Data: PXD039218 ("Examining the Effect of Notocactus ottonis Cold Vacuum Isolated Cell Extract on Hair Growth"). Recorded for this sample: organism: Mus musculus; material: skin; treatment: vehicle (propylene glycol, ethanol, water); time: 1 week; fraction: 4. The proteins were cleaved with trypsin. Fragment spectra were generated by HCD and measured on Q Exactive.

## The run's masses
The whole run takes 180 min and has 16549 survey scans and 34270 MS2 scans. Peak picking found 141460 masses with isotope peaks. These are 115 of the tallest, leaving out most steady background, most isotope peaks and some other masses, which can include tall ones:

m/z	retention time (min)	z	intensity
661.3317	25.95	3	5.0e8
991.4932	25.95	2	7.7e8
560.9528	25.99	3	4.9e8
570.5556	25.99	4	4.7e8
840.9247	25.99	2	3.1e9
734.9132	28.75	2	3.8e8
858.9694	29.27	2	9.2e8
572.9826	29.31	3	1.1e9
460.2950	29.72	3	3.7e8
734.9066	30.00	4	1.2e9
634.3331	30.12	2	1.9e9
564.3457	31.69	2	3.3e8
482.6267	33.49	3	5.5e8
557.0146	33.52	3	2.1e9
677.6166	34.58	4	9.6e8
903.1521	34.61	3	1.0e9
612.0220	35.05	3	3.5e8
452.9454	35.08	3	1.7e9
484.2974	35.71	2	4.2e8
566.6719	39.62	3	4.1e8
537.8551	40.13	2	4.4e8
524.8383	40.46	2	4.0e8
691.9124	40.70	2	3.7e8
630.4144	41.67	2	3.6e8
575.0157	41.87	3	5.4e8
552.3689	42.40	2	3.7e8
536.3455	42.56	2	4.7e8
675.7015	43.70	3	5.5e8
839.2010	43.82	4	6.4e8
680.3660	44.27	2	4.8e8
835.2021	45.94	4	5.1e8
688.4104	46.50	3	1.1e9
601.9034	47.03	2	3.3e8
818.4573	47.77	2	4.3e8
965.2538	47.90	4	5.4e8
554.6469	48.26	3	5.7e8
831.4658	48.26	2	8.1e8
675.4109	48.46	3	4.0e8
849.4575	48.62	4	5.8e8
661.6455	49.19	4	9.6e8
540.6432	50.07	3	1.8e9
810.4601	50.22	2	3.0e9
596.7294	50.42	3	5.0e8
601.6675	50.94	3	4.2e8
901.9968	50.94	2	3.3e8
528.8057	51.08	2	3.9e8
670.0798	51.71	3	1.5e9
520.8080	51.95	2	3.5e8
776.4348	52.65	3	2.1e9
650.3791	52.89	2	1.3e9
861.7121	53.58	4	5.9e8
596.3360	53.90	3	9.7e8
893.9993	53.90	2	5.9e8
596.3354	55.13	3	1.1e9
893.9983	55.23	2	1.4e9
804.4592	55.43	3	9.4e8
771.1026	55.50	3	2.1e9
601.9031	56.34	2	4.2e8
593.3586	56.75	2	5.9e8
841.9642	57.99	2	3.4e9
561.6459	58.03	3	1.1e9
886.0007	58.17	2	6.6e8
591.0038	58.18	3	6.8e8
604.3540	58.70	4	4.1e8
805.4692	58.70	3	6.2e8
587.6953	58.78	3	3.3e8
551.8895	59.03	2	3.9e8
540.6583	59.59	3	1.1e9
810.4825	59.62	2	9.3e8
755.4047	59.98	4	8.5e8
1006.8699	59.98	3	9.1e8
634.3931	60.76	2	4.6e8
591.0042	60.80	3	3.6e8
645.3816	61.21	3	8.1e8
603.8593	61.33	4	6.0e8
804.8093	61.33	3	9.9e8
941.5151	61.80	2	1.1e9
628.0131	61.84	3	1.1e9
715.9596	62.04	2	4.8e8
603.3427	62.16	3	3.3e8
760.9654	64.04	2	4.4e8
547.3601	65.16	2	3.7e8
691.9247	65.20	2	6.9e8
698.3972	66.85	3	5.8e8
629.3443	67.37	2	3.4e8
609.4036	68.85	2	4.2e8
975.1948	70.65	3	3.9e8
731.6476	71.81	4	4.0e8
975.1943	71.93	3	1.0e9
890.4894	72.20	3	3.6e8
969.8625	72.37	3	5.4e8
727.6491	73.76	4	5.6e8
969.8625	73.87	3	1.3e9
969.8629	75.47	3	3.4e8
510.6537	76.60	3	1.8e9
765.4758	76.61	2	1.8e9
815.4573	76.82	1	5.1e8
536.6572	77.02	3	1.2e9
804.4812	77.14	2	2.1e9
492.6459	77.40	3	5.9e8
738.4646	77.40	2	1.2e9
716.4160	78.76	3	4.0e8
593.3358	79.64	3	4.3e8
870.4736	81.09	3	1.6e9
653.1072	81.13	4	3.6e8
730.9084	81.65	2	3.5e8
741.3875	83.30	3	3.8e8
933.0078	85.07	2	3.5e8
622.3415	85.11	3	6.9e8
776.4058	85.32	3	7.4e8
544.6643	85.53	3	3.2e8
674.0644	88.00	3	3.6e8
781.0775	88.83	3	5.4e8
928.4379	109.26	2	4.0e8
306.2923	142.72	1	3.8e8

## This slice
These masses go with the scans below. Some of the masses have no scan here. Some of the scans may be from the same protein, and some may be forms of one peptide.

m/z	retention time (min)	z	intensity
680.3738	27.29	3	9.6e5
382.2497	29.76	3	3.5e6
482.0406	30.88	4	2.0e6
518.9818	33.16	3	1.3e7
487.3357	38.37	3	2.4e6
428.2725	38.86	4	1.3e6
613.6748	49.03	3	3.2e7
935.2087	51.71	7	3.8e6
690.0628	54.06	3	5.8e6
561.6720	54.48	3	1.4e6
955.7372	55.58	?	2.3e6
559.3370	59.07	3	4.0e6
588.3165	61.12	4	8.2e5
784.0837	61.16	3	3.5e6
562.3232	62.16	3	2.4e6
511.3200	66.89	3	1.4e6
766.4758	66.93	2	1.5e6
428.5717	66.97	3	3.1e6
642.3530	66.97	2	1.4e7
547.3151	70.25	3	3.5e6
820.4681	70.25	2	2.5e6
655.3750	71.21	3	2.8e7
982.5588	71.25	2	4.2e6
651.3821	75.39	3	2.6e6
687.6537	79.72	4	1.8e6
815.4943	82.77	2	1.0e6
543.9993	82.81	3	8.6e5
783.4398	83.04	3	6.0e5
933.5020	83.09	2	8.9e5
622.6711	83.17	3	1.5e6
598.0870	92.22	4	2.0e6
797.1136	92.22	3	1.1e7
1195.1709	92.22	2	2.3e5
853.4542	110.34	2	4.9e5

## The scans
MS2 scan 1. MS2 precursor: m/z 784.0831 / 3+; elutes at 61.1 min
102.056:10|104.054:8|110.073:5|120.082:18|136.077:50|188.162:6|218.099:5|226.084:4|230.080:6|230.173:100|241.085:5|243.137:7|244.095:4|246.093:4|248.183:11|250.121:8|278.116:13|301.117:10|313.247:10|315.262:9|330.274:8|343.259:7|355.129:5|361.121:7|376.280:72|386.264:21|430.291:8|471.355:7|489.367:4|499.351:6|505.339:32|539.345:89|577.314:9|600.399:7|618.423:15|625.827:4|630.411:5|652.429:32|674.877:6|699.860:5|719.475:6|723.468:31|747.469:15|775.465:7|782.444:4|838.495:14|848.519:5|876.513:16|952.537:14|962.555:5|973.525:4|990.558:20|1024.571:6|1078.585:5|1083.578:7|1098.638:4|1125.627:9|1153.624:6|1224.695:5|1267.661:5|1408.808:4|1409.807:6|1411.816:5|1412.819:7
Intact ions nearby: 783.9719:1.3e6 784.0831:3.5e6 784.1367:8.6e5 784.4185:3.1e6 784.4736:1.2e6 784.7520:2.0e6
Top hit: FK[+229.1629]LEENYNMNDALYK[+229.1629] (confidence 99%)
From: Serpin B6 (Serpinb6, Q60854, Mus musculus)
Peaks accounted for: 230.173 cleaved tag; 539.345 y2; 376.280 y1; 136.077 Imm-Y; 652.429 y3; 505.339 b2; 723.468 y4; 990.558 b6; 120.082 Imm-F; 876.513 b5; 618.423 b3; 747.469 b4; 838.495 y5; 952.537 y6; 278.116 internal NY; 102.056 Imm-E; 301.117 internal NDA; 1125.627 a7; 577.314 b7^2; 250.121 internal NY-28; 104.054 Imm-M; 471.355 internal K[+229.1629]L; 361.121 internal MND; 243.137 internal LE; 600.399 internal K[+229.1629]LE; 1083.578 y7; 719.475 a4; 230.080 internal ND; 1153.624 b7; 962.555 a6; 848.519 a5; 1267.661 b8; 218.099 internal NM-28; 699.860 b9^2; 973.525 b6-17; 246.093 internal NM; 625.827 b8-17^2; 226.084 internal EN-18; 244.095 internal EN

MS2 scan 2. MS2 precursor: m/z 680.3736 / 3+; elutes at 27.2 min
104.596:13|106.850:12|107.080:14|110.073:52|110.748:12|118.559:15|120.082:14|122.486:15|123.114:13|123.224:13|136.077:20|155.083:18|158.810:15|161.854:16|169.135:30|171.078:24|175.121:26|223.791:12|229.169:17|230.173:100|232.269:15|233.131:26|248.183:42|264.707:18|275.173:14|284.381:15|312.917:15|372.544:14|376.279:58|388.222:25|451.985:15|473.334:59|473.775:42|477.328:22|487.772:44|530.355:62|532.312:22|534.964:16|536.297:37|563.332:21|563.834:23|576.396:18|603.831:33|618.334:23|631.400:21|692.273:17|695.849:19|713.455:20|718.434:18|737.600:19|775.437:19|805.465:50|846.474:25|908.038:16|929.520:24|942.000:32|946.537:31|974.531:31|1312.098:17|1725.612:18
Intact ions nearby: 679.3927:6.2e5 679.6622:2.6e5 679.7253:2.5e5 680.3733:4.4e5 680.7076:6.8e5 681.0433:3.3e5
Top hit: [+229.1629]-YRPEAQPYSSTGPK[+229.1629] (confidence 90%)
From: Tight junction protein 1 (Tjp1, P39447, Mus musculus)
Peaks accounted for: 230.173 cleaved tag; 530.355 y3; 473.334 y2; 376.279 y1; 805.465 y6; 487.772 b6^2; 536.297 b7^2; 974.531 b6; 946.537 a6; 388.222 b4^2; 846.474 b5; 532.312 b2-17; 631.400 y4; 136.077 Imm-Y; 775.437 b4; 718.434 y5; 275.173 b2^2

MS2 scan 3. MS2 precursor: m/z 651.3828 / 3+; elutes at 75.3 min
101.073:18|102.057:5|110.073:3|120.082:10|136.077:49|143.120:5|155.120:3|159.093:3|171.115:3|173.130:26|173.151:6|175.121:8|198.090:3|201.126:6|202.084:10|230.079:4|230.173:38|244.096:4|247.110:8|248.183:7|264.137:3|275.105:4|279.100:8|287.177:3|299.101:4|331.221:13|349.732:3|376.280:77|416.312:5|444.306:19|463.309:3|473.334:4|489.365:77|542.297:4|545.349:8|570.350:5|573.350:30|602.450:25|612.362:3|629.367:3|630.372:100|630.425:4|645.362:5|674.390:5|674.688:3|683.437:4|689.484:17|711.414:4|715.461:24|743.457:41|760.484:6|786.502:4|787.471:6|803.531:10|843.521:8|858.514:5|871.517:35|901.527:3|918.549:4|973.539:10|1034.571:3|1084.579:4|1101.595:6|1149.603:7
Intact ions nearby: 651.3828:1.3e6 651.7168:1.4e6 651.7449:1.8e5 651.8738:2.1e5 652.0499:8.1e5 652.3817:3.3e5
Top hit: [+229.1629]-TLEGIQYDNSLLK[+229.1629] (confidence 99%)
From: Inhibitor of nuclear factor kappa-B kinase-interacting protein (Ikbip, Q9DBZ1, Mus musculus)
Peaks accounted for: 630.372 b4; 376.280 y1; 489.365 y2; 136.077 Imm-Y; 743.457 b5; 230.173 cleaved tag; 871.517 b6; 573.350 b3; 173.130 internal SL-28; 602.450 y3; 715.461 a5; 444.306 b2; 101.073 Imm-Q; 689.484 y4; 331.221 b1; 803.531 y5; 202.084 internal NS; 279.100 internal YD; 843.521 a6; 1149.603 b8; 201.126 internal SL; 143.120 internal GI-28; 102.057 Imm-E; 416.312 a2; 230.079 internal DN; 786.502 y5-17; 918.549 y6; 901.527 y6-17; 612.362 b4-18; 171.115 internal GI

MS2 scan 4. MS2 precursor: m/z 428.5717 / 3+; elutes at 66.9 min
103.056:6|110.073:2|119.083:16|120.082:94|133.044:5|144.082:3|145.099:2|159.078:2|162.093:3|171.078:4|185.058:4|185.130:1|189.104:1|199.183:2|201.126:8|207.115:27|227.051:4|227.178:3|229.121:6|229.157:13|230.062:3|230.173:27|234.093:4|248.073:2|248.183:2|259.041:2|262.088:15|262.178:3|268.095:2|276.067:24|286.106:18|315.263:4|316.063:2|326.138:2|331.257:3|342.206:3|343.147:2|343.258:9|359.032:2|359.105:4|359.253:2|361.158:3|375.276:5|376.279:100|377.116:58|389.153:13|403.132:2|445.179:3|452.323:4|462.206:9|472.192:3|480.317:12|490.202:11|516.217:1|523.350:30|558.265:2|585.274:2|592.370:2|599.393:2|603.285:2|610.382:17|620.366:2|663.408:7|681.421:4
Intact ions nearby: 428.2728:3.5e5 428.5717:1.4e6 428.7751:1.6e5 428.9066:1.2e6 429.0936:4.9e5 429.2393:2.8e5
Top hit: TC[+57.0215]DLLASFK[+229.1629] (confidence 99%)
From: Serpin B6 (Serpinb6, Q60854, Mus musculus)
Peaks accounted for: 376.279 y1; 120.082 Imm-F; 377.116 b3; 523.350 y2; 230.173 cleaved tag; 276.067 internal C[+57.0215]D; 610.382 y3; 262.088 b2; 389.153 internal C[+57.0215]DL; 490.202 b4; 462.206 a4; 201.126 internal DL-28; 663.408 y4-18; 229.121 internal DL; 133.044 Imm-C(cam); 234.093 a2; 359.105 b3-18; 681.421 y4; 472.192 b4-18; 262.178 y2^2; 227.178 internal LL; 342.206 internal DLL; 592.370 y3-18; 359.253 y1-17; 199.183 internal LL-28; 159.078 internal AS; 248.073 internal C[+57.0215]D-28; 585.274 b5-18; 603.285 b5; 185.130 internal LA

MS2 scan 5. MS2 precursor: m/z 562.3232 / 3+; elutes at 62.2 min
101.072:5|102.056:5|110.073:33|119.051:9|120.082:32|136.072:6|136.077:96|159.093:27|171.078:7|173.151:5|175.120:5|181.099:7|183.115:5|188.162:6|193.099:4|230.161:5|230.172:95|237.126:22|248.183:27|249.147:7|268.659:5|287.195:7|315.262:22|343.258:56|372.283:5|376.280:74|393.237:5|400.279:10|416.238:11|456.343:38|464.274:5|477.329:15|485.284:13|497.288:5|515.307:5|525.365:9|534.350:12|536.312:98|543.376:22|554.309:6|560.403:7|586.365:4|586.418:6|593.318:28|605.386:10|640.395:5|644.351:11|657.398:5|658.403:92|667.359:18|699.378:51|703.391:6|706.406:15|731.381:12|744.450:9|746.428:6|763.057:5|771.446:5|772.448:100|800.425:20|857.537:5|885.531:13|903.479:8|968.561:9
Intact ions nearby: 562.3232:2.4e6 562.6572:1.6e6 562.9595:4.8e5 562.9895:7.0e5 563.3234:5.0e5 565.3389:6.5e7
Top hit: [+229.1629]-IISDNLTYC[+57.0215]K[+229.1629] (confidence 99%)
From: Nucleolar protein 58 (Nop58, Q6DFW4, Mus musculus)
Peaks accounted for: 772.448 b5; 536.312 y2; 136.077 Imm-Y; 230.172 cleaved tag; 658.403 b4; 376.280 y1; 343.258 b1; 699.378 y3; 456.343 b2; 543.376 b3; 315.262 a1; 800.425 y4; 885.531 b6; 525.365 b3-18; 744.450 a5; 857.537 a6; 640.395 b4-18; 268.659 y2^2

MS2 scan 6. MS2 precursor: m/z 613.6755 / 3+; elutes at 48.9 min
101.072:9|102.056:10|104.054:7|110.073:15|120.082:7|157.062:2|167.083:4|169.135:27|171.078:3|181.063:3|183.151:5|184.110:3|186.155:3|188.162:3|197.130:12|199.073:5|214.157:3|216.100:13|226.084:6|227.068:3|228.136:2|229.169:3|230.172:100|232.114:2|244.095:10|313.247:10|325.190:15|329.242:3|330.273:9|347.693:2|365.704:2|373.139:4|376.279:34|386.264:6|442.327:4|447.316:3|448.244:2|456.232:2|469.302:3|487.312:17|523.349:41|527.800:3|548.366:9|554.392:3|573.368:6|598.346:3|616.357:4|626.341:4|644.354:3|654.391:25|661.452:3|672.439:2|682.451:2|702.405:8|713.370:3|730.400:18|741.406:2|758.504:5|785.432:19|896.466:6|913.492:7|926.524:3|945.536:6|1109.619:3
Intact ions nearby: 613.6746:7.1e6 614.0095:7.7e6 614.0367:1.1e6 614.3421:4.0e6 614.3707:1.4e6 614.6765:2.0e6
Top hit: NEEK[+229.1629]PVQMMFK[+229.1629] (confidence 99%)
From: Serpin B6 (Serpinb6, Q60854, Mus musculus)
Peaks accounted for: 230.172 cleaved tag; 523.349 y2; 376.279 y1; 654.391 y3; 785.432 y4; 730.400 b4; 325.190 internal PVQ; 216.100 a2; 102.056 Imm-E; 244.095 b2; 101.072 Imm-Q; 702.405 a4; 120.082 Imm-F; 913.492 y5; 104.054 Imm-M; 896.466 y5-17; 226.084 b2-18; 616.357 internal EEK[+229.1629]; 373.139 b3; 598.346 internal EEK[+229.1629]-18; 713.370 b4-17; 227.068 b2-17; 527.800 b7^2; 1109.619 y7; 926.524 b6; 554.392 internal K[+229.1629]PV; 682.451 internal K[+229.1629]PVQ; 365.704 b4^2; 456.232 internal PVQM

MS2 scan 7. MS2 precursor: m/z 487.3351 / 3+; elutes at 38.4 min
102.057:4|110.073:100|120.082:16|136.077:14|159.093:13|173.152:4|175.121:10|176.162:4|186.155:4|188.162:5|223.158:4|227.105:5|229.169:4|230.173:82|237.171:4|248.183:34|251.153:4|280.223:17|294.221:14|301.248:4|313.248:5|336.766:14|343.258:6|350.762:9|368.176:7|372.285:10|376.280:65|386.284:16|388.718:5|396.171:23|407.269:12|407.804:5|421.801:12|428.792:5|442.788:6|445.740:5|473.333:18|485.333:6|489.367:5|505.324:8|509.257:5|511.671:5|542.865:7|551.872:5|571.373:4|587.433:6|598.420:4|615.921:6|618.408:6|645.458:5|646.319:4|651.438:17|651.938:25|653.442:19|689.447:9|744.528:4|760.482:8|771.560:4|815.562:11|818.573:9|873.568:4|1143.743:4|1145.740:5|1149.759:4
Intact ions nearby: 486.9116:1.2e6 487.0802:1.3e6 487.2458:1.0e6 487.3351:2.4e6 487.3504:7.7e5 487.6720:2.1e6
Top hit: [+229.1629]-K[+229.1629]LAALEK[+229.1629] (confidence 99%)
From: Periplakin (Ppl, Q9R269, Mus musculus) (or a close relative)
Peaks accounted for: 230.173 cleaved tag; 376.280 y1; 386.284 b3^2; 294.221 b1^2; 421.801 b4^2; 689.447 y4; 350.762 b2^2; 505.324 y2; 760.482 y5; 542.865 b6^2; 618.408 y3; 587.433 b1; 873.568 y6; 102.057 Imm-E; 771.560 b3

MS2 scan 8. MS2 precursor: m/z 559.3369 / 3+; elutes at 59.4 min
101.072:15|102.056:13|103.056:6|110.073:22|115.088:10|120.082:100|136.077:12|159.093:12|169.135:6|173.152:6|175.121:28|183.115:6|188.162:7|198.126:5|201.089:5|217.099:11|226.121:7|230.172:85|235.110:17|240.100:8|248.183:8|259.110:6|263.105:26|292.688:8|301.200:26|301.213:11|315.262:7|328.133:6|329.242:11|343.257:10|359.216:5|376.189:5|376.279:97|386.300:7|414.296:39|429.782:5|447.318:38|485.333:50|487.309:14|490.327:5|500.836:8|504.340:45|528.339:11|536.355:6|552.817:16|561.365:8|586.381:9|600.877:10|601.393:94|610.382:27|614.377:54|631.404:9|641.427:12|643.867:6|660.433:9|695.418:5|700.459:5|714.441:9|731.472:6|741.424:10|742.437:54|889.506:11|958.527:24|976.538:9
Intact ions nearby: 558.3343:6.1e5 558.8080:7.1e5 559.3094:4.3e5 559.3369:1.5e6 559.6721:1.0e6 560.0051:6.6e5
Top hit: [+229.1629]-AIAEQFSVPQK[+229.1629] (confidence 99%)
From: Prominin-2 (Prom2, Q3UUY6, Mus musculus)
Peaks accounted for: 120.082 Imm-F; 376.279 y1; 601.393 y3; 230.172 cleaved tag; 742.437 b5; 614.377 b4; 485.333 b3; 504.340 y2; 414.296 b2; 301.200 y3^2; 958.527 b7-18; 235.110 internal FS; 101.072 Imm-Q; 487.309 y2-17; 102.056 Imm-E; 217.099 internal FS-18; 889.506 b6; 301.213 b1; 714.441 a5; 586.381 a4; 976.538 b7; 292.688 y3-17^2; 226.121 internal PQ; 386.300 a2; 700.459 y4; 201.089 internal AE; 198.126 internal PQ-28

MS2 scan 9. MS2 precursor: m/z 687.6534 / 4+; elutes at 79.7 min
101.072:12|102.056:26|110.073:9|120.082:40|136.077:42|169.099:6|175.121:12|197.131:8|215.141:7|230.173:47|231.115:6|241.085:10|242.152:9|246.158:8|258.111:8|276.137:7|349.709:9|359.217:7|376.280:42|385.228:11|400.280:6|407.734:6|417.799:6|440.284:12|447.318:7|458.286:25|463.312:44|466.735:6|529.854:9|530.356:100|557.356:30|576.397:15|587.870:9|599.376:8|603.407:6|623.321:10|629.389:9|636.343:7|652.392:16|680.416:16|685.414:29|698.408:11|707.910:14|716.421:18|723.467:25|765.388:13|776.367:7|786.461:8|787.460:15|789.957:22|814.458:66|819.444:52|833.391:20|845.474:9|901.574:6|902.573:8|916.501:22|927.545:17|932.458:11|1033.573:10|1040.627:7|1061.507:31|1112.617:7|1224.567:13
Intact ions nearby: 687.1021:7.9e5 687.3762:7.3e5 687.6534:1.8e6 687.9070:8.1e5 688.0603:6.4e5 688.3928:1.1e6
Top hit: [+229.1629]-EVVQEILQFQEDPQTK[+229.1629]K[+229.1629] picked at isotope +1 (confidence 99%)
From: Periplakin (Ppl, Q9R269, Mus musculus)
Peaks accounted for: 530.356 y5^2; 814.458 b5; 230.173 cleaved tag; 376.280 y1; 120.082 Imm-F; 557.356 b3; 685.414 b4; 102.056 Imm-E; 458.286 b2; 789.957 y9^2; 716.421 y8^2; 927.545 b6; 652.392 y7^2; 787.460 a5 iso1; 707.910 y8-17^2; 101.072 Imm-Q; 587.870 y6^2; 845.474 y10-17^2; 242.152 internal LQ; 786.461 a5; 258.111 internal QE; 276.137 internal QF; 1040.627 b7; 359.217 b1; 417.799 y3^2

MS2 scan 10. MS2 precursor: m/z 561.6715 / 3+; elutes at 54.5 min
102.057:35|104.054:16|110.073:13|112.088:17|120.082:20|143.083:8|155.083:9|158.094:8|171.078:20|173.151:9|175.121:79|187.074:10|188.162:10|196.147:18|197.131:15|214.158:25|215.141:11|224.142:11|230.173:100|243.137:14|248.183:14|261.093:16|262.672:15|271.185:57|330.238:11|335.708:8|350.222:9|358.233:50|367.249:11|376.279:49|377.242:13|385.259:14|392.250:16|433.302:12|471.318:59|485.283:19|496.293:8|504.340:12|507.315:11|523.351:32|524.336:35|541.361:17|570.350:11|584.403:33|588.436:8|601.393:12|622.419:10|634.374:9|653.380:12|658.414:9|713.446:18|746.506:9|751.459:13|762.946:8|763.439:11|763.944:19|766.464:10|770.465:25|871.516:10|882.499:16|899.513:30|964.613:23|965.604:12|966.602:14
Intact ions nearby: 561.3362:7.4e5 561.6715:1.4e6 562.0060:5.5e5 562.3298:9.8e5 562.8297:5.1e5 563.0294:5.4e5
Top hit: [+229.1629]-QLLEGELEPLRR picked at isotope +1 (confidence 99%)
From: Periplakin (Ppl, Q9R269, Mus musculus)
Peaks accounted for: 230.173 cleaved tag; 175.121 y1; 471.318 b2; 271.185 y4^2; 358.233 b1; 102.057 Imm-E; 524.336 y4-17; 584.403 b3; 523.351 y4-18; 899.513 b6; 770.465 b5; 485.283 y8^2; 713.446 b4; 541.361 y4; 112.088 Imm-R-17; 392.250 y6^2; 262.672 y4-17^2; 653.380 y5-17; 367.249 internal PLR; 330.238 a1; 766.464 y6-17; 871.516 a6; 158.094 y1-17; 335.708 y5^2; 496.293 internal EPLR

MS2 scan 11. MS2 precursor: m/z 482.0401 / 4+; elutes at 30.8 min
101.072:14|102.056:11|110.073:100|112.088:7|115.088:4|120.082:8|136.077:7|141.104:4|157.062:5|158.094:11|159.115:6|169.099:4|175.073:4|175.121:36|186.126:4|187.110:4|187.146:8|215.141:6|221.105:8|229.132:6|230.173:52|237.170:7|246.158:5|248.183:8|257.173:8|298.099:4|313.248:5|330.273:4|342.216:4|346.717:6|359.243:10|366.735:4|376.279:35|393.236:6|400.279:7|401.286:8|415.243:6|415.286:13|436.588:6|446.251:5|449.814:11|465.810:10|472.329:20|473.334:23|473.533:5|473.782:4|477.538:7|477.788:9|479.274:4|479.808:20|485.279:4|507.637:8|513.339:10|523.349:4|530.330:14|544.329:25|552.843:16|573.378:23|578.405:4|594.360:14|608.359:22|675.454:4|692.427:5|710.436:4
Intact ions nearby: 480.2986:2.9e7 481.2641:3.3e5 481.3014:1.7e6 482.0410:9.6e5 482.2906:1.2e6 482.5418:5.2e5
Top hit: [+229.1629]-K[+229.1629]LEEEQHTLLAR (confidence 99%)
From: Inhibitor of nuclear factor kappa-B kinase-interacting protein (Ikbip, Q9DBZ1, Mus musculus)
Peaks accounted for: 110.073 Imm-H; 230.173 cleaved tag; 175.121 y1; 544.329 b5^2; 573.378 y5; 608.359 b6^2; 472.329 y4; 479.808 b4^2; 101.072 Imm-Q; 415.286 b3^2; 158.094 y1-17; 102.056 Imm-E; 359.243 y3; 477.788 precursor-17^4; 187.146 internal TL-28; 477.538 precursor-18^4; 112.088 Imm-R-17; 229.132 y2-17; 346.717 y6-18^2; 215.141 internal TL; 246.158 y2; 692.427 y6-18; 342.216 y3-17; 710.436 y6; 485.279 b8^3

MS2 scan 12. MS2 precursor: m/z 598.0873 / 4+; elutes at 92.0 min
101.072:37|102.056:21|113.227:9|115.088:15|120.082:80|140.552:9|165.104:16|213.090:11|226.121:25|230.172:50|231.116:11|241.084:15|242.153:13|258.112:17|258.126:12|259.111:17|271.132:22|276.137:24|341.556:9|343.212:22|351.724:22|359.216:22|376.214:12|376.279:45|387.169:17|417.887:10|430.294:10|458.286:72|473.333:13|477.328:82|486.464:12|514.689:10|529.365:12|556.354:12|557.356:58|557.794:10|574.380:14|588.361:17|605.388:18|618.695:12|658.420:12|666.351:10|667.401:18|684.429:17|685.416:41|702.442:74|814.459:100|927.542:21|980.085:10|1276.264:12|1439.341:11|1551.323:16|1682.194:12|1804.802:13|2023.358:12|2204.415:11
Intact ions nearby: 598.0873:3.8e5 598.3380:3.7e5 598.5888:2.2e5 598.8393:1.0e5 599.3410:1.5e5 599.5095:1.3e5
Top hit: [+229.1629]-EVVQEILQFQEDPQTK[+229.1629] (confidence 99%)
From: Periplakin (Ppl, Q9R269, Mus musculus)
Peaks accounted for: 814.459 b5; 477.328 y2; 120.082 Imm-F; 702.442 y4; 458.286 b2; 557.356 b3; 230.172 cleaved tag; 376.279 y1; 685.416 b4; 101.072 Imm-Q; 226.121 internal PQ; 276.137 internal QF; 359.216 b1; 343.212 y4-17^2; 351.724 y4^2; 927.542 b6; 102.056 Imm-E; 605.388 y3; 667.401 b4-18; 588.361 y3-17; 684.429 y4-18; 258.112 internal QE; 242.153 internal LQ; 529.365 a3; 213.090 internal DP; 666.351 y9-18^2; 430.294 a2

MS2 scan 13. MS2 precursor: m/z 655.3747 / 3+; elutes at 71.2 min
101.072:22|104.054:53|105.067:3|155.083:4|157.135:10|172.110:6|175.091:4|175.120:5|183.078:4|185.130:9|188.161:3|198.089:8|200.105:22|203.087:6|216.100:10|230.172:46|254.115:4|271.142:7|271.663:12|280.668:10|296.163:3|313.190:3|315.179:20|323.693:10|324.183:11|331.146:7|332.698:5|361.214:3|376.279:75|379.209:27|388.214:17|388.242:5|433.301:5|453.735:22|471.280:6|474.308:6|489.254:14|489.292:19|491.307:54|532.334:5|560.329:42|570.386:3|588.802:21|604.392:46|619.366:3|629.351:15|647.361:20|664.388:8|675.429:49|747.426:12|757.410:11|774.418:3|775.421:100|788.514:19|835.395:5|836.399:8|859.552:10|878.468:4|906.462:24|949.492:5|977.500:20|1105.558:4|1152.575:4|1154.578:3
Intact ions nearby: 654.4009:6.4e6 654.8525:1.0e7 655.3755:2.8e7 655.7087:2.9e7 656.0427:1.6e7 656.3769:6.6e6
Top hit: [+229.1629]-GTTASQMAQALALDK[+229.1629] (confidence 99%)
From: Serpin B6 (Serpinb6, Q60854, Mus musculus)
Peaks accounted for: 775.421 b6; 376.279 y1; 491.307 y2; 104.054 Imm-M; 675.429 y4; 230.172 cleaved tag; 604.392 y3; 560.329 b4; 906.462 b7; 101.072 Imm-Q; 200.105 internal AQ; 977.500 b8; 647.361 b5; 788.514 y5; 489.292 b3; 629.351 b5-18; 747.426 a6; 757.410 b6-18; 859.552 y6; 157.135 internal AL-28; 216.100 internal SQ; 185.130 internal AL; 198.089 internal SQ-18; 331.146 internal QMA; 271.142 internal AQA; 203.087 internal MA; 172.110 internal AQ-28; 471.280 b3-18; 388.242 b2; 532.334 a4; 175.091 internal MA-28; 1105.558 b9; 878.468 a7; 313.190 internal QAL; 619.366 a5

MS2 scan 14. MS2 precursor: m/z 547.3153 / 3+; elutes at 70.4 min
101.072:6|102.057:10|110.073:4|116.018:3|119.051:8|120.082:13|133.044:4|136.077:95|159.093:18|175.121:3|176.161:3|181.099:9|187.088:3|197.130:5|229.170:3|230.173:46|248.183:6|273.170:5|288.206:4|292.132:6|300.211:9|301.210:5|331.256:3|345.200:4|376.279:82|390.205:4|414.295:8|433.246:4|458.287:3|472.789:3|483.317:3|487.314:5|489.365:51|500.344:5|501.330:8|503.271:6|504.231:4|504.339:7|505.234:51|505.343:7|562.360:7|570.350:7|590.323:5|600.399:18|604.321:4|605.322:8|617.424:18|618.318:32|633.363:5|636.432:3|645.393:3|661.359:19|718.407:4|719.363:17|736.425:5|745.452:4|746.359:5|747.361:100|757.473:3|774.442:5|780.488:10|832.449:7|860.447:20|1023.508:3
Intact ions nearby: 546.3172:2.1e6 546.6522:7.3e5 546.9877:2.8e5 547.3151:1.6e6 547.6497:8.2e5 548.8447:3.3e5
Top hit: [+229.1629]-C[+57.0215]DLEIYQLK[+229.1629] (confidence 99%)
From: Periplakin (Ppl, Q9R269, Mus musculus)
Peaks accounted for: 747.361 b4; 136.077 Imm-Y; 376.279 y1; 505.234 b2; 489.365 y2; 230.173 cleaved tag; 618.318 b3; 860.447 b5; 617.424 y3; 600.399 y3-17; 719.363 a4; 780.488 y4; 102.057 Imm-E; 832.449 a5; 101.072 Imm-Q; 292.132 internal YQ; 590.323 a3; 390.205 b1; 133.044 Imm-C(cam); 1023.508 b6

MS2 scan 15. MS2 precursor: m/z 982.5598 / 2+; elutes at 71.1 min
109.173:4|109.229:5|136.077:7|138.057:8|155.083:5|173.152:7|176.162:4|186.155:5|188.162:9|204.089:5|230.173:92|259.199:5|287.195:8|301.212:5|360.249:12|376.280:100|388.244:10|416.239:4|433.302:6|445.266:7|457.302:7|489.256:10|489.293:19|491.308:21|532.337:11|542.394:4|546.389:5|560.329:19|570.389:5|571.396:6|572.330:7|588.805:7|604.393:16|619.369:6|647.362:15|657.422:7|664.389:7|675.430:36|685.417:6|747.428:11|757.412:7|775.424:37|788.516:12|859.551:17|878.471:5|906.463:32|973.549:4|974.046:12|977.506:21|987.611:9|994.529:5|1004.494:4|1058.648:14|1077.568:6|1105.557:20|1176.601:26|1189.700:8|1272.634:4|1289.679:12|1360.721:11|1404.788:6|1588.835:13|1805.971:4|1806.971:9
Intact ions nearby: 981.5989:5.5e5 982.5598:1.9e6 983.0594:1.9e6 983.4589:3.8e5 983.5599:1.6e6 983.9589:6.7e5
Same neutral mass as scan 13, in a different charge state and at about the same time. Recurring here: scan 13's b8, b9, y1, y2, y3, y4, y5 and y6.
Top hit: [+229.1629]-GTTASQMAQALALDK[+229.1629] (confidence 99%)
From: Serpin B6 (Serpinb6, Q60854, Mus musculus)
Peaks accounted for: 376.280 y1; 230.173 cleaved tag; 775.424 b6; 675.430 y4; 906.463 b7; 1176.601 b10; 491.308 y2; 977.506 b8; 1105.557 b9; 489.293 b3; 560.329 b4; 859.551 y6; 604.393 y3; 647.362 b5; 1058.648 y8; 1588.835 b14; 360.249 a2; 788.516 y5; 1289.679 b11; 974.046 precursor-17^2; 532.337 a4; 747.428 a6; 1360.721 b12; 388.244 b2; 987.611 y7; 1189.700 y9; 287.195 b1; 657.422 y4-18; 757.412 b6-18; 1077.568 a9; 1404.788 y11; 619.369 a5; 259.199 a1; 878.471 a7; 973.549 precursor-18^2

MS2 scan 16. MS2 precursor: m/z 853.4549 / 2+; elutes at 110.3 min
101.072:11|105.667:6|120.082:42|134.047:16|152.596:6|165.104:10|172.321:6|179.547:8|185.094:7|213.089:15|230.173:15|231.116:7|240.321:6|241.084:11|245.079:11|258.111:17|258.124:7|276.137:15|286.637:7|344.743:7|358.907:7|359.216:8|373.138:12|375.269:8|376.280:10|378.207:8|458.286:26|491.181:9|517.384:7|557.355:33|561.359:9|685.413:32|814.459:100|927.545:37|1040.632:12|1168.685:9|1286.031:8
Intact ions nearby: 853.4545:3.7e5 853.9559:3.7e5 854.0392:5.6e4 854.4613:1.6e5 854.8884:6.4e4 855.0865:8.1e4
Compared with scan 12, this peptide measures about 683.42 Da lighter. The peaks in common include that scan's b1, b2, b3, b4, b5 and b6.
Top hit: [+229.1629]-EVVQEILQFQED (confidence 99%)
From: Periplakin (Ppl, Q9R269, Mus musculus)
Peaks accounted for: 814.459 b5; 120.082 Imm-F; 927.545 b6; 557.355 b3; 685.413 b4; 458.286 b2; 258.111 internal QE; 134.047 y1; 230.173 cleaved tag; 276.137 internal QF; 373.138 y3-18; 1040.632 b7; 245.079 y2-18; 101.072 Imm-Q; 1168.685 b8; 359.216 b1

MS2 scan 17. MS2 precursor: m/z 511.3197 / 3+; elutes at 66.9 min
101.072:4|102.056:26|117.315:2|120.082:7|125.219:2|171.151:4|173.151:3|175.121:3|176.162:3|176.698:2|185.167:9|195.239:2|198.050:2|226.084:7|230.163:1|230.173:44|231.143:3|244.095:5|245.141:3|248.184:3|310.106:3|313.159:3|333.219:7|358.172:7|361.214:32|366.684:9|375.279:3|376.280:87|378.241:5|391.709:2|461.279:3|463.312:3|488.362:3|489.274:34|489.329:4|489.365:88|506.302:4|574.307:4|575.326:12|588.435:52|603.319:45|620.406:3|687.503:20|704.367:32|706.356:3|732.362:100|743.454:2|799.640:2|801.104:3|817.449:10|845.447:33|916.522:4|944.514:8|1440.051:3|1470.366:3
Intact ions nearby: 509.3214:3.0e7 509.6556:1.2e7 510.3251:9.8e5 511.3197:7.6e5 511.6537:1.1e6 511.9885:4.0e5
Top hit: [+229.1629]-MQNELVVLK[+229.1629] (confidence 99%)
From: Inhibitor of nuclear factor kappa-B kinase-interacting protein (Ikbip, Q9DBZ1, Mus musculus)
Peaks accounted for: 732.362 b4; 489.365 y2; 376.280 y1; 588.435 y3; 603.319 b3; 230.173 cleaved tag; 489.274 b2; 845.447 b5; 704.367 a4; 361.214 b1; 102.056 Imm-E; 687.503 y4; 575.326 a3; 817.449 a5; 944.514 b6; 333.219 a1; 226.084 internal NE-18; 244.095 internal NE; 916.522 a6; 101.072 Imm-Q; 461.279 a2

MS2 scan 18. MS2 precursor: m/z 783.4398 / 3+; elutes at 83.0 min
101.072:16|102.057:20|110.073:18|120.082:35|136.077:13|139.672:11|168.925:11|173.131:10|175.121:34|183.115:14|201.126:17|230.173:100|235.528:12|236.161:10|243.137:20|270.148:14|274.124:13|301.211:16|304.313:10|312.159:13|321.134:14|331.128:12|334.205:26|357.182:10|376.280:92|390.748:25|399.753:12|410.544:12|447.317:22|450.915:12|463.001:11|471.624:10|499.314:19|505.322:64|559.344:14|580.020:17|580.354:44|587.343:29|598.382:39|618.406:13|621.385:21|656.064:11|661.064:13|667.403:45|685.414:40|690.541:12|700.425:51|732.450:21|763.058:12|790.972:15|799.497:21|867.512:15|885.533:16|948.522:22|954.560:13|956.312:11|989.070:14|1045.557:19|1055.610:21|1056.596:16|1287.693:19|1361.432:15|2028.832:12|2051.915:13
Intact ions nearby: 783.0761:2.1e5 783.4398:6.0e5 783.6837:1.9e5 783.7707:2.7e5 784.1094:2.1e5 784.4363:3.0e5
Top hit: [+229.1629]-APTVSISC[+57.0215]LELSENLEK[+229.1629] (confidence 99%)
From: Proton-coupled zinc antiporter SLC30A1 (Slc30a1, Q60738, Mus musculus)
Peaks accounted for: 230.173 cleaved tag; 376.280 y1; 505.322 y2; 667.403 b5-18; 685.414 b5; 598.382 b4; 948.522 y6; 732.450 y4; 102.057 Imm-E; 1045.557 b8; 1287.693 b10; 499.314 b3; 301.211 b1; 885.533 b7; 867.512 b7-18; 618.406 y3; 331.128 internal SEN; 357.182 internal ENL

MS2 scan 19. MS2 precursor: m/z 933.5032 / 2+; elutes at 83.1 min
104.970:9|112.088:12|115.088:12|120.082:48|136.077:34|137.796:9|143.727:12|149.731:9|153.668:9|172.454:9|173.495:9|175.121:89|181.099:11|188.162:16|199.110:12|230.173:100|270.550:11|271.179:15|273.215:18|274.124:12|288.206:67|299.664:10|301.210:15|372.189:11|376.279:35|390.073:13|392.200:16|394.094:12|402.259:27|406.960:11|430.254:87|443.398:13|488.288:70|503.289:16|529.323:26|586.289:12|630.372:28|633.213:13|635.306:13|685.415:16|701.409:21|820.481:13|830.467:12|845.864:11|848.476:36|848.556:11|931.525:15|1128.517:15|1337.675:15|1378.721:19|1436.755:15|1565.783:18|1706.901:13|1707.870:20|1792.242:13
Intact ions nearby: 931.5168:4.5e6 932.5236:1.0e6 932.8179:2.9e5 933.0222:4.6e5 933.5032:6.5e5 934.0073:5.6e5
Top hit: [+229.1629]-AEVTAFTNSIDAELR (confidence 99%)
From: Periplakin (Ppl, Q9R269, Mus musculus)
Peaks accounted for: 230.173 cleaved tag; 175.121 y1; 430.254 b2; 488.288 y4; 288.206 y2; 120.082 Imm-F; 848.476 b6; 630.372 b4; 402.259 a2; 529.323 b3; 701.409 b5; 1378.721 b11; 1565.783 y14; 273.215 a1; 1337.675 y12; 301.210 b1; 271.179 y2-17; 1436.755 y13; 931.525 b7-18; 820.481 a6; 112.088 Imm-R-17; 586.289 y5-17; 830.467 b6-18

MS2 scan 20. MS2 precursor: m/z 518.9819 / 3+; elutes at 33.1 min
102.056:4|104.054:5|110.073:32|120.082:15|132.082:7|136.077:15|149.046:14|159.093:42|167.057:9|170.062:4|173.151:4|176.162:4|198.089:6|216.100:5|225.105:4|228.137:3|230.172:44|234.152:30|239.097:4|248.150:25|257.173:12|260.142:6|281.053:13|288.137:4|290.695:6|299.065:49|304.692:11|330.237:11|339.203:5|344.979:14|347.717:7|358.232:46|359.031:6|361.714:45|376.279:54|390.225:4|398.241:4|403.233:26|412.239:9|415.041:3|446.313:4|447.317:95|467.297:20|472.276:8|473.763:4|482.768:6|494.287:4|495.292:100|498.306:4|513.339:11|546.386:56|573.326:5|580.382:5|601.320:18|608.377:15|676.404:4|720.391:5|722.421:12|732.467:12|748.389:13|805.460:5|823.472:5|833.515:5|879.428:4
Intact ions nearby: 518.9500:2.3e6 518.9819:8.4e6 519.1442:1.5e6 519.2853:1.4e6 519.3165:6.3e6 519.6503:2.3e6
Top hit: [+229.1629]-QHINTWVAK[+229.1629] (confidence 99%)
From: Serpin B6 (Serpinb6, Q60854, Mus musculus)
Peaks accounted for: 495.292 b2; 447.317 y2; 546.386 y3; 376.279 y1; 358.232 b1; 361.714 b4^2; 230.172 cleaved tag; 159.093 Imm-W; 110.073 Imm-H; 403.233 b5-18^2; 248.150 b2^2; 467.297 a2; 608.377 b3; 722.421 b4; 732.467 y4; 330.237 a1; 304.692 b3^2; 412.239 b5^2; 260.142 internal TW-28; 198.089 internal NT-18; 805.460 b5-18; 580.382 a3; 823.472 b5; 216.100 internal NT; 833.515 y5; 288.137 internal TW; 228.137 internal IN

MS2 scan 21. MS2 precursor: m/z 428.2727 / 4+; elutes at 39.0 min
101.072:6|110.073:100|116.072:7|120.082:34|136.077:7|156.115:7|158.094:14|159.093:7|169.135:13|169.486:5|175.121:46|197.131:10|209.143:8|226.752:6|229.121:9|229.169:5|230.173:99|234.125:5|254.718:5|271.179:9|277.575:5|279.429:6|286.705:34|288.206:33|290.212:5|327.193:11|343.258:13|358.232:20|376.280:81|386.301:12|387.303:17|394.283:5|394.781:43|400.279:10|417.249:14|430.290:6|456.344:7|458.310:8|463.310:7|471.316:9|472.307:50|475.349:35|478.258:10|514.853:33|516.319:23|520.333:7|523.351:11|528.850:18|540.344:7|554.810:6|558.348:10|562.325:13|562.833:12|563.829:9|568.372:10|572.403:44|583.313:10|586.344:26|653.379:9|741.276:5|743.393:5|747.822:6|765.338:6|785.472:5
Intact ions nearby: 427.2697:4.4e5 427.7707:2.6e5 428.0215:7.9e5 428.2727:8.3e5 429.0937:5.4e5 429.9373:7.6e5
Top hit: [+229.1629]-QIDK[+229.1629]LHVELR picked at isotope +1 (confidence 99%)
From: Periplakin (Ppl, Q9R269, Mus musculus)
Peaks accounted for: 110.073 Imm-H; 230.173 cleaved tag; 472.307 b4^2; 175.121 y1; 288.206 y2; 586.344 b3; 516.319 y4; 358.232 b1; 528.850 b5^2; 417.249 y3; 158.094 y1-17; 327.193 y5^2; 558.348 a3; 653.379 y5; 271.179 y2-17; 471.316 b2; 520.333 b5-17^2; 101.072 Imm-Q

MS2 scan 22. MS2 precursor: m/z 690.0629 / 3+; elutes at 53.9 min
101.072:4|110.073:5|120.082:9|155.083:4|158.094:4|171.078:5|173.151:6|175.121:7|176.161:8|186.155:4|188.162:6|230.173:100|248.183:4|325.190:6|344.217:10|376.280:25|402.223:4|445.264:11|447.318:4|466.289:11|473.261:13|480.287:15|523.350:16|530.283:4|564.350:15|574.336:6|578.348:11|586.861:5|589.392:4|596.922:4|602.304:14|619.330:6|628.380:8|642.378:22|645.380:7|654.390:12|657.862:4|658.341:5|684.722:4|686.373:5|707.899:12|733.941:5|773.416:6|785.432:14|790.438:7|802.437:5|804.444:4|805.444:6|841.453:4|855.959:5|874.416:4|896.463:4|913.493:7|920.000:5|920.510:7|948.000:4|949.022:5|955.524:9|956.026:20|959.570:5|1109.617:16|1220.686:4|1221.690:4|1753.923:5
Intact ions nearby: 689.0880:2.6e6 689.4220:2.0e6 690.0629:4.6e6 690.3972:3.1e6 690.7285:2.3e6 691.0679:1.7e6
Against scan 6, the neutral mass is about 229.16 Da heavier. Shared peaks include scan 6's y1, y2, y3, y4, y5 and y7. Moved by the same mass, divided by the ion's charge: scan 6's b2 to 473.261, b3 to 602.304, b4 to 959.570, b4^2 to 480.287, b7^2 to 642.378.
Top hit: [+229.1629]-NEEK[+229.1629]PVQMMFK[+229.1629] (confidence 99%)
From: Serpin B6 (Serpinb6, Q60854, Mus musculus)
Peaks accounted for: 230.173 cleaved tag; 376.280 y1; 642.378 b7^2; 1109.617 y7; 523.350 y2; 480.287 b4^2; 602.304 b3; 785.432 y4; 473.261 b2; 654.390 y3; 707.899 b8^2; 578.348 b6^2; 445.264 a2; 344.217 b1; 120.082 Imm-F; 913.493 y5; 325.190 internal PVQ; 773.416 b9^2; 733.941 y8^2; 959.570 b4; 896.463 y5-17; 101.072 Imm-Q

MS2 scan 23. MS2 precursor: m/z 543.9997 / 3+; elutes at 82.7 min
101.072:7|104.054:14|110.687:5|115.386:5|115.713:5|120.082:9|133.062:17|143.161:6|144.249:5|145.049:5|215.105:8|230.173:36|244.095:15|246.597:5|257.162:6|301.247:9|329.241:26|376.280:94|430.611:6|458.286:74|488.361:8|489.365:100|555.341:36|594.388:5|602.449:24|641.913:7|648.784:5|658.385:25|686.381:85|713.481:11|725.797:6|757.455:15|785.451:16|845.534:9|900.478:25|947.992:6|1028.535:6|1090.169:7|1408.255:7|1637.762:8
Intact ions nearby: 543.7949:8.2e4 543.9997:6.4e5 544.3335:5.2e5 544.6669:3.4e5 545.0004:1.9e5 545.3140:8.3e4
Top hit: [+229.1629]-VEPMVDQLLK[+229.1629] (confidence 99%)
From: Isoleucine--tRNA ligase, cytoplasmic (Iars1, Q8BU30, Mus musculus)
Peaks accounted for: 489.365 y2; 376.280 y1; 686.381 b4; 458.286 b2; 230.173 cleaved tag; 555.341 b3; 329.241 b1; 900.478 b6; 658.385 a4; 602.449 y3; 785.451 b5; 244.095 internal DQ; 757.455 a5; 104.054 Imm-M; 713.481 y4-17; 301.247 a1; 845.534 y5; 215.105 internal VD; 101.072 Imm-Q; 1028.535 b7

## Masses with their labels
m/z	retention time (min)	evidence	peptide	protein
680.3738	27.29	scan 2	[+229.1629]-YRPEAQPYSSTGPK[+229.1629]	Tjp1
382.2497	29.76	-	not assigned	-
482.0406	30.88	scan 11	[+229.1629]-K[+229.1629]LEEEQHTLLAR	Ikbip
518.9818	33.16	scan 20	[+229.1629]-QHINTWVAK[+229.1629]	Serpinb6
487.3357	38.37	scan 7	[+229.1629]-K[+229.1629]LAALEK[+229.1629]	Ppl (or a close relative)
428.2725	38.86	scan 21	[+229.1629]-QIDK[+229.1629]LHVELR picked at isotope +1	Ppl
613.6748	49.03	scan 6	NEEK[+229.1629]PVQMMFK[+229.1629]	Serpinb6
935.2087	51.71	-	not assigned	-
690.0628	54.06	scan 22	[+229.1629]-NEEK[+229.1629]PVQMMFK[+229.1629]	Serpinb6
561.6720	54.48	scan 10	[+229.1629]-QLLEGELEPLRR picked at isotope +1	Ppl
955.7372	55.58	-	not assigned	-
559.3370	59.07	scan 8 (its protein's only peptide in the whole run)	[+229.1629]-AIAEQFSVPQK[+229.1629]	Prom2 (rests on one peptide)
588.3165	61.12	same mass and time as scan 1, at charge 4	FK[+229.1629]LEENYNMNDALYK[+229.1629]	Serpinb6
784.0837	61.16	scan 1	FK[+229.1629]LEENYNMNDALYK[+229.1629]	Serpinb6
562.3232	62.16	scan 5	[+229.1629]-IISDNLTYC[+57.0215]K[+229.1629]	Nop58
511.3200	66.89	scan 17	[+229.1629]-MQNELVVLK[+229.1629]	Ikbip
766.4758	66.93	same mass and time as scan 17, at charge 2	[+229.1629]-MQNELVVLK[+229.1629]	Ikbip
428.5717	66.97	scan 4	TC[+57.0215]DLLASFK[+229.1629]	Serpinb6
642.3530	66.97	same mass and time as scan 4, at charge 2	TC[+57.0215]DLLASFK[+229.1629]	Serpinb6
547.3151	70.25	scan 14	[+229.1629]-C[+57.0215]DLEIYQLK[+229.1629]	Ppl
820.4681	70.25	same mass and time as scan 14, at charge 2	[+229.1629]-C[+57.0215]DLEIYQLK[+229.1629]	Ppl
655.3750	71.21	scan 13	[+229.1629]-GTTASQMAQALALDK[+229.1629]	Serpinb6
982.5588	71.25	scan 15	[+229.1629]-GTTASQMAQALALDK[+229.1629]	Serpinb6
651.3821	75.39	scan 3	[+229.1629]-TLEGIQYDNSLLK[+229.1629]	Ikbip
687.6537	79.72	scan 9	[+229.1629]-EVVQEILQFQEDPQTK[+229.1629]K[+229.1629] picked at isotope +1	Ppl
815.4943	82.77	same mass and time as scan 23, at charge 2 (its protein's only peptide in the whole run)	[+229.1629]-VEPMVDQLLK[+229.1629]	Iars1 (rests on one peptide)
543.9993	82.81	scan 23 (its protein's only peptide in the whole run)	[+229.1629]-VEPMVDQLLK[+229.1629]	Iars1 (rests on one peptide)
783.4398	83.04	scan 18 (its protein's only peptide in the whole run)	[+229.1629]-APTVSISC[+57.0215]LELSENLEK[+229.1629]	Slc30a1 (rests on one peptide)
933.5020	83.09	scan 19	[+229.1629]-AEVTAFTNSIDAELR	Ppl
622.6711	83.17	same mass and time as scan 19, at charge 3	[+229.1629]-AEVTAFTNSIDAELR	Ppl
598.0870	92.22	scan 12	[+229.1629]-EVVQEILQFQEDPQTK[+229.1629]	Ppl
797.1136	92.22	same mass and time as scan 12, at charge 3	[+229.1629]-EVVQEILQFQEDPQTK[+229.1629]	Ppl
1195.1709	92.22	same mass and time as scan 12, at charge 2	[+229.1629]-EVVQEILQFQEDPQTK[+229.1629]	Ppl
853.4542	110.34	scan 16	[+229.1629]-EVVQEILQFQED	Ppl

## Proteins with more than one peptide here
- Scans 1, 4, 6, 13, 15, 20 and 22: 5 peptides of Serpin B6 (Serpinb6, Q60854, Mus musculus). These scans cover residues 47-61, 101-109, 134-142, 194-204 and 276-290 of its 378 residues.
- Scans 3, 11 and 17: 3 peptides of Inhibitor of nuclear factor kappa-B kinase-interacting protein (Ikbip, Q9DBZ1, Mus musculus). These scans cover residues 237-248 and 321-342 of its 373 residues.
- Scans 7, 9, 10, 12, 14, 16, 19 and 21: 8 peptides of Periplakin (Ppl, Q9R269, Mus musculus). These scans cover residues 1263-1271, 1288-1304, 1365-1389 and 1473-1491 of its 1755 residues. 1 of the peptides could also come from a close relative.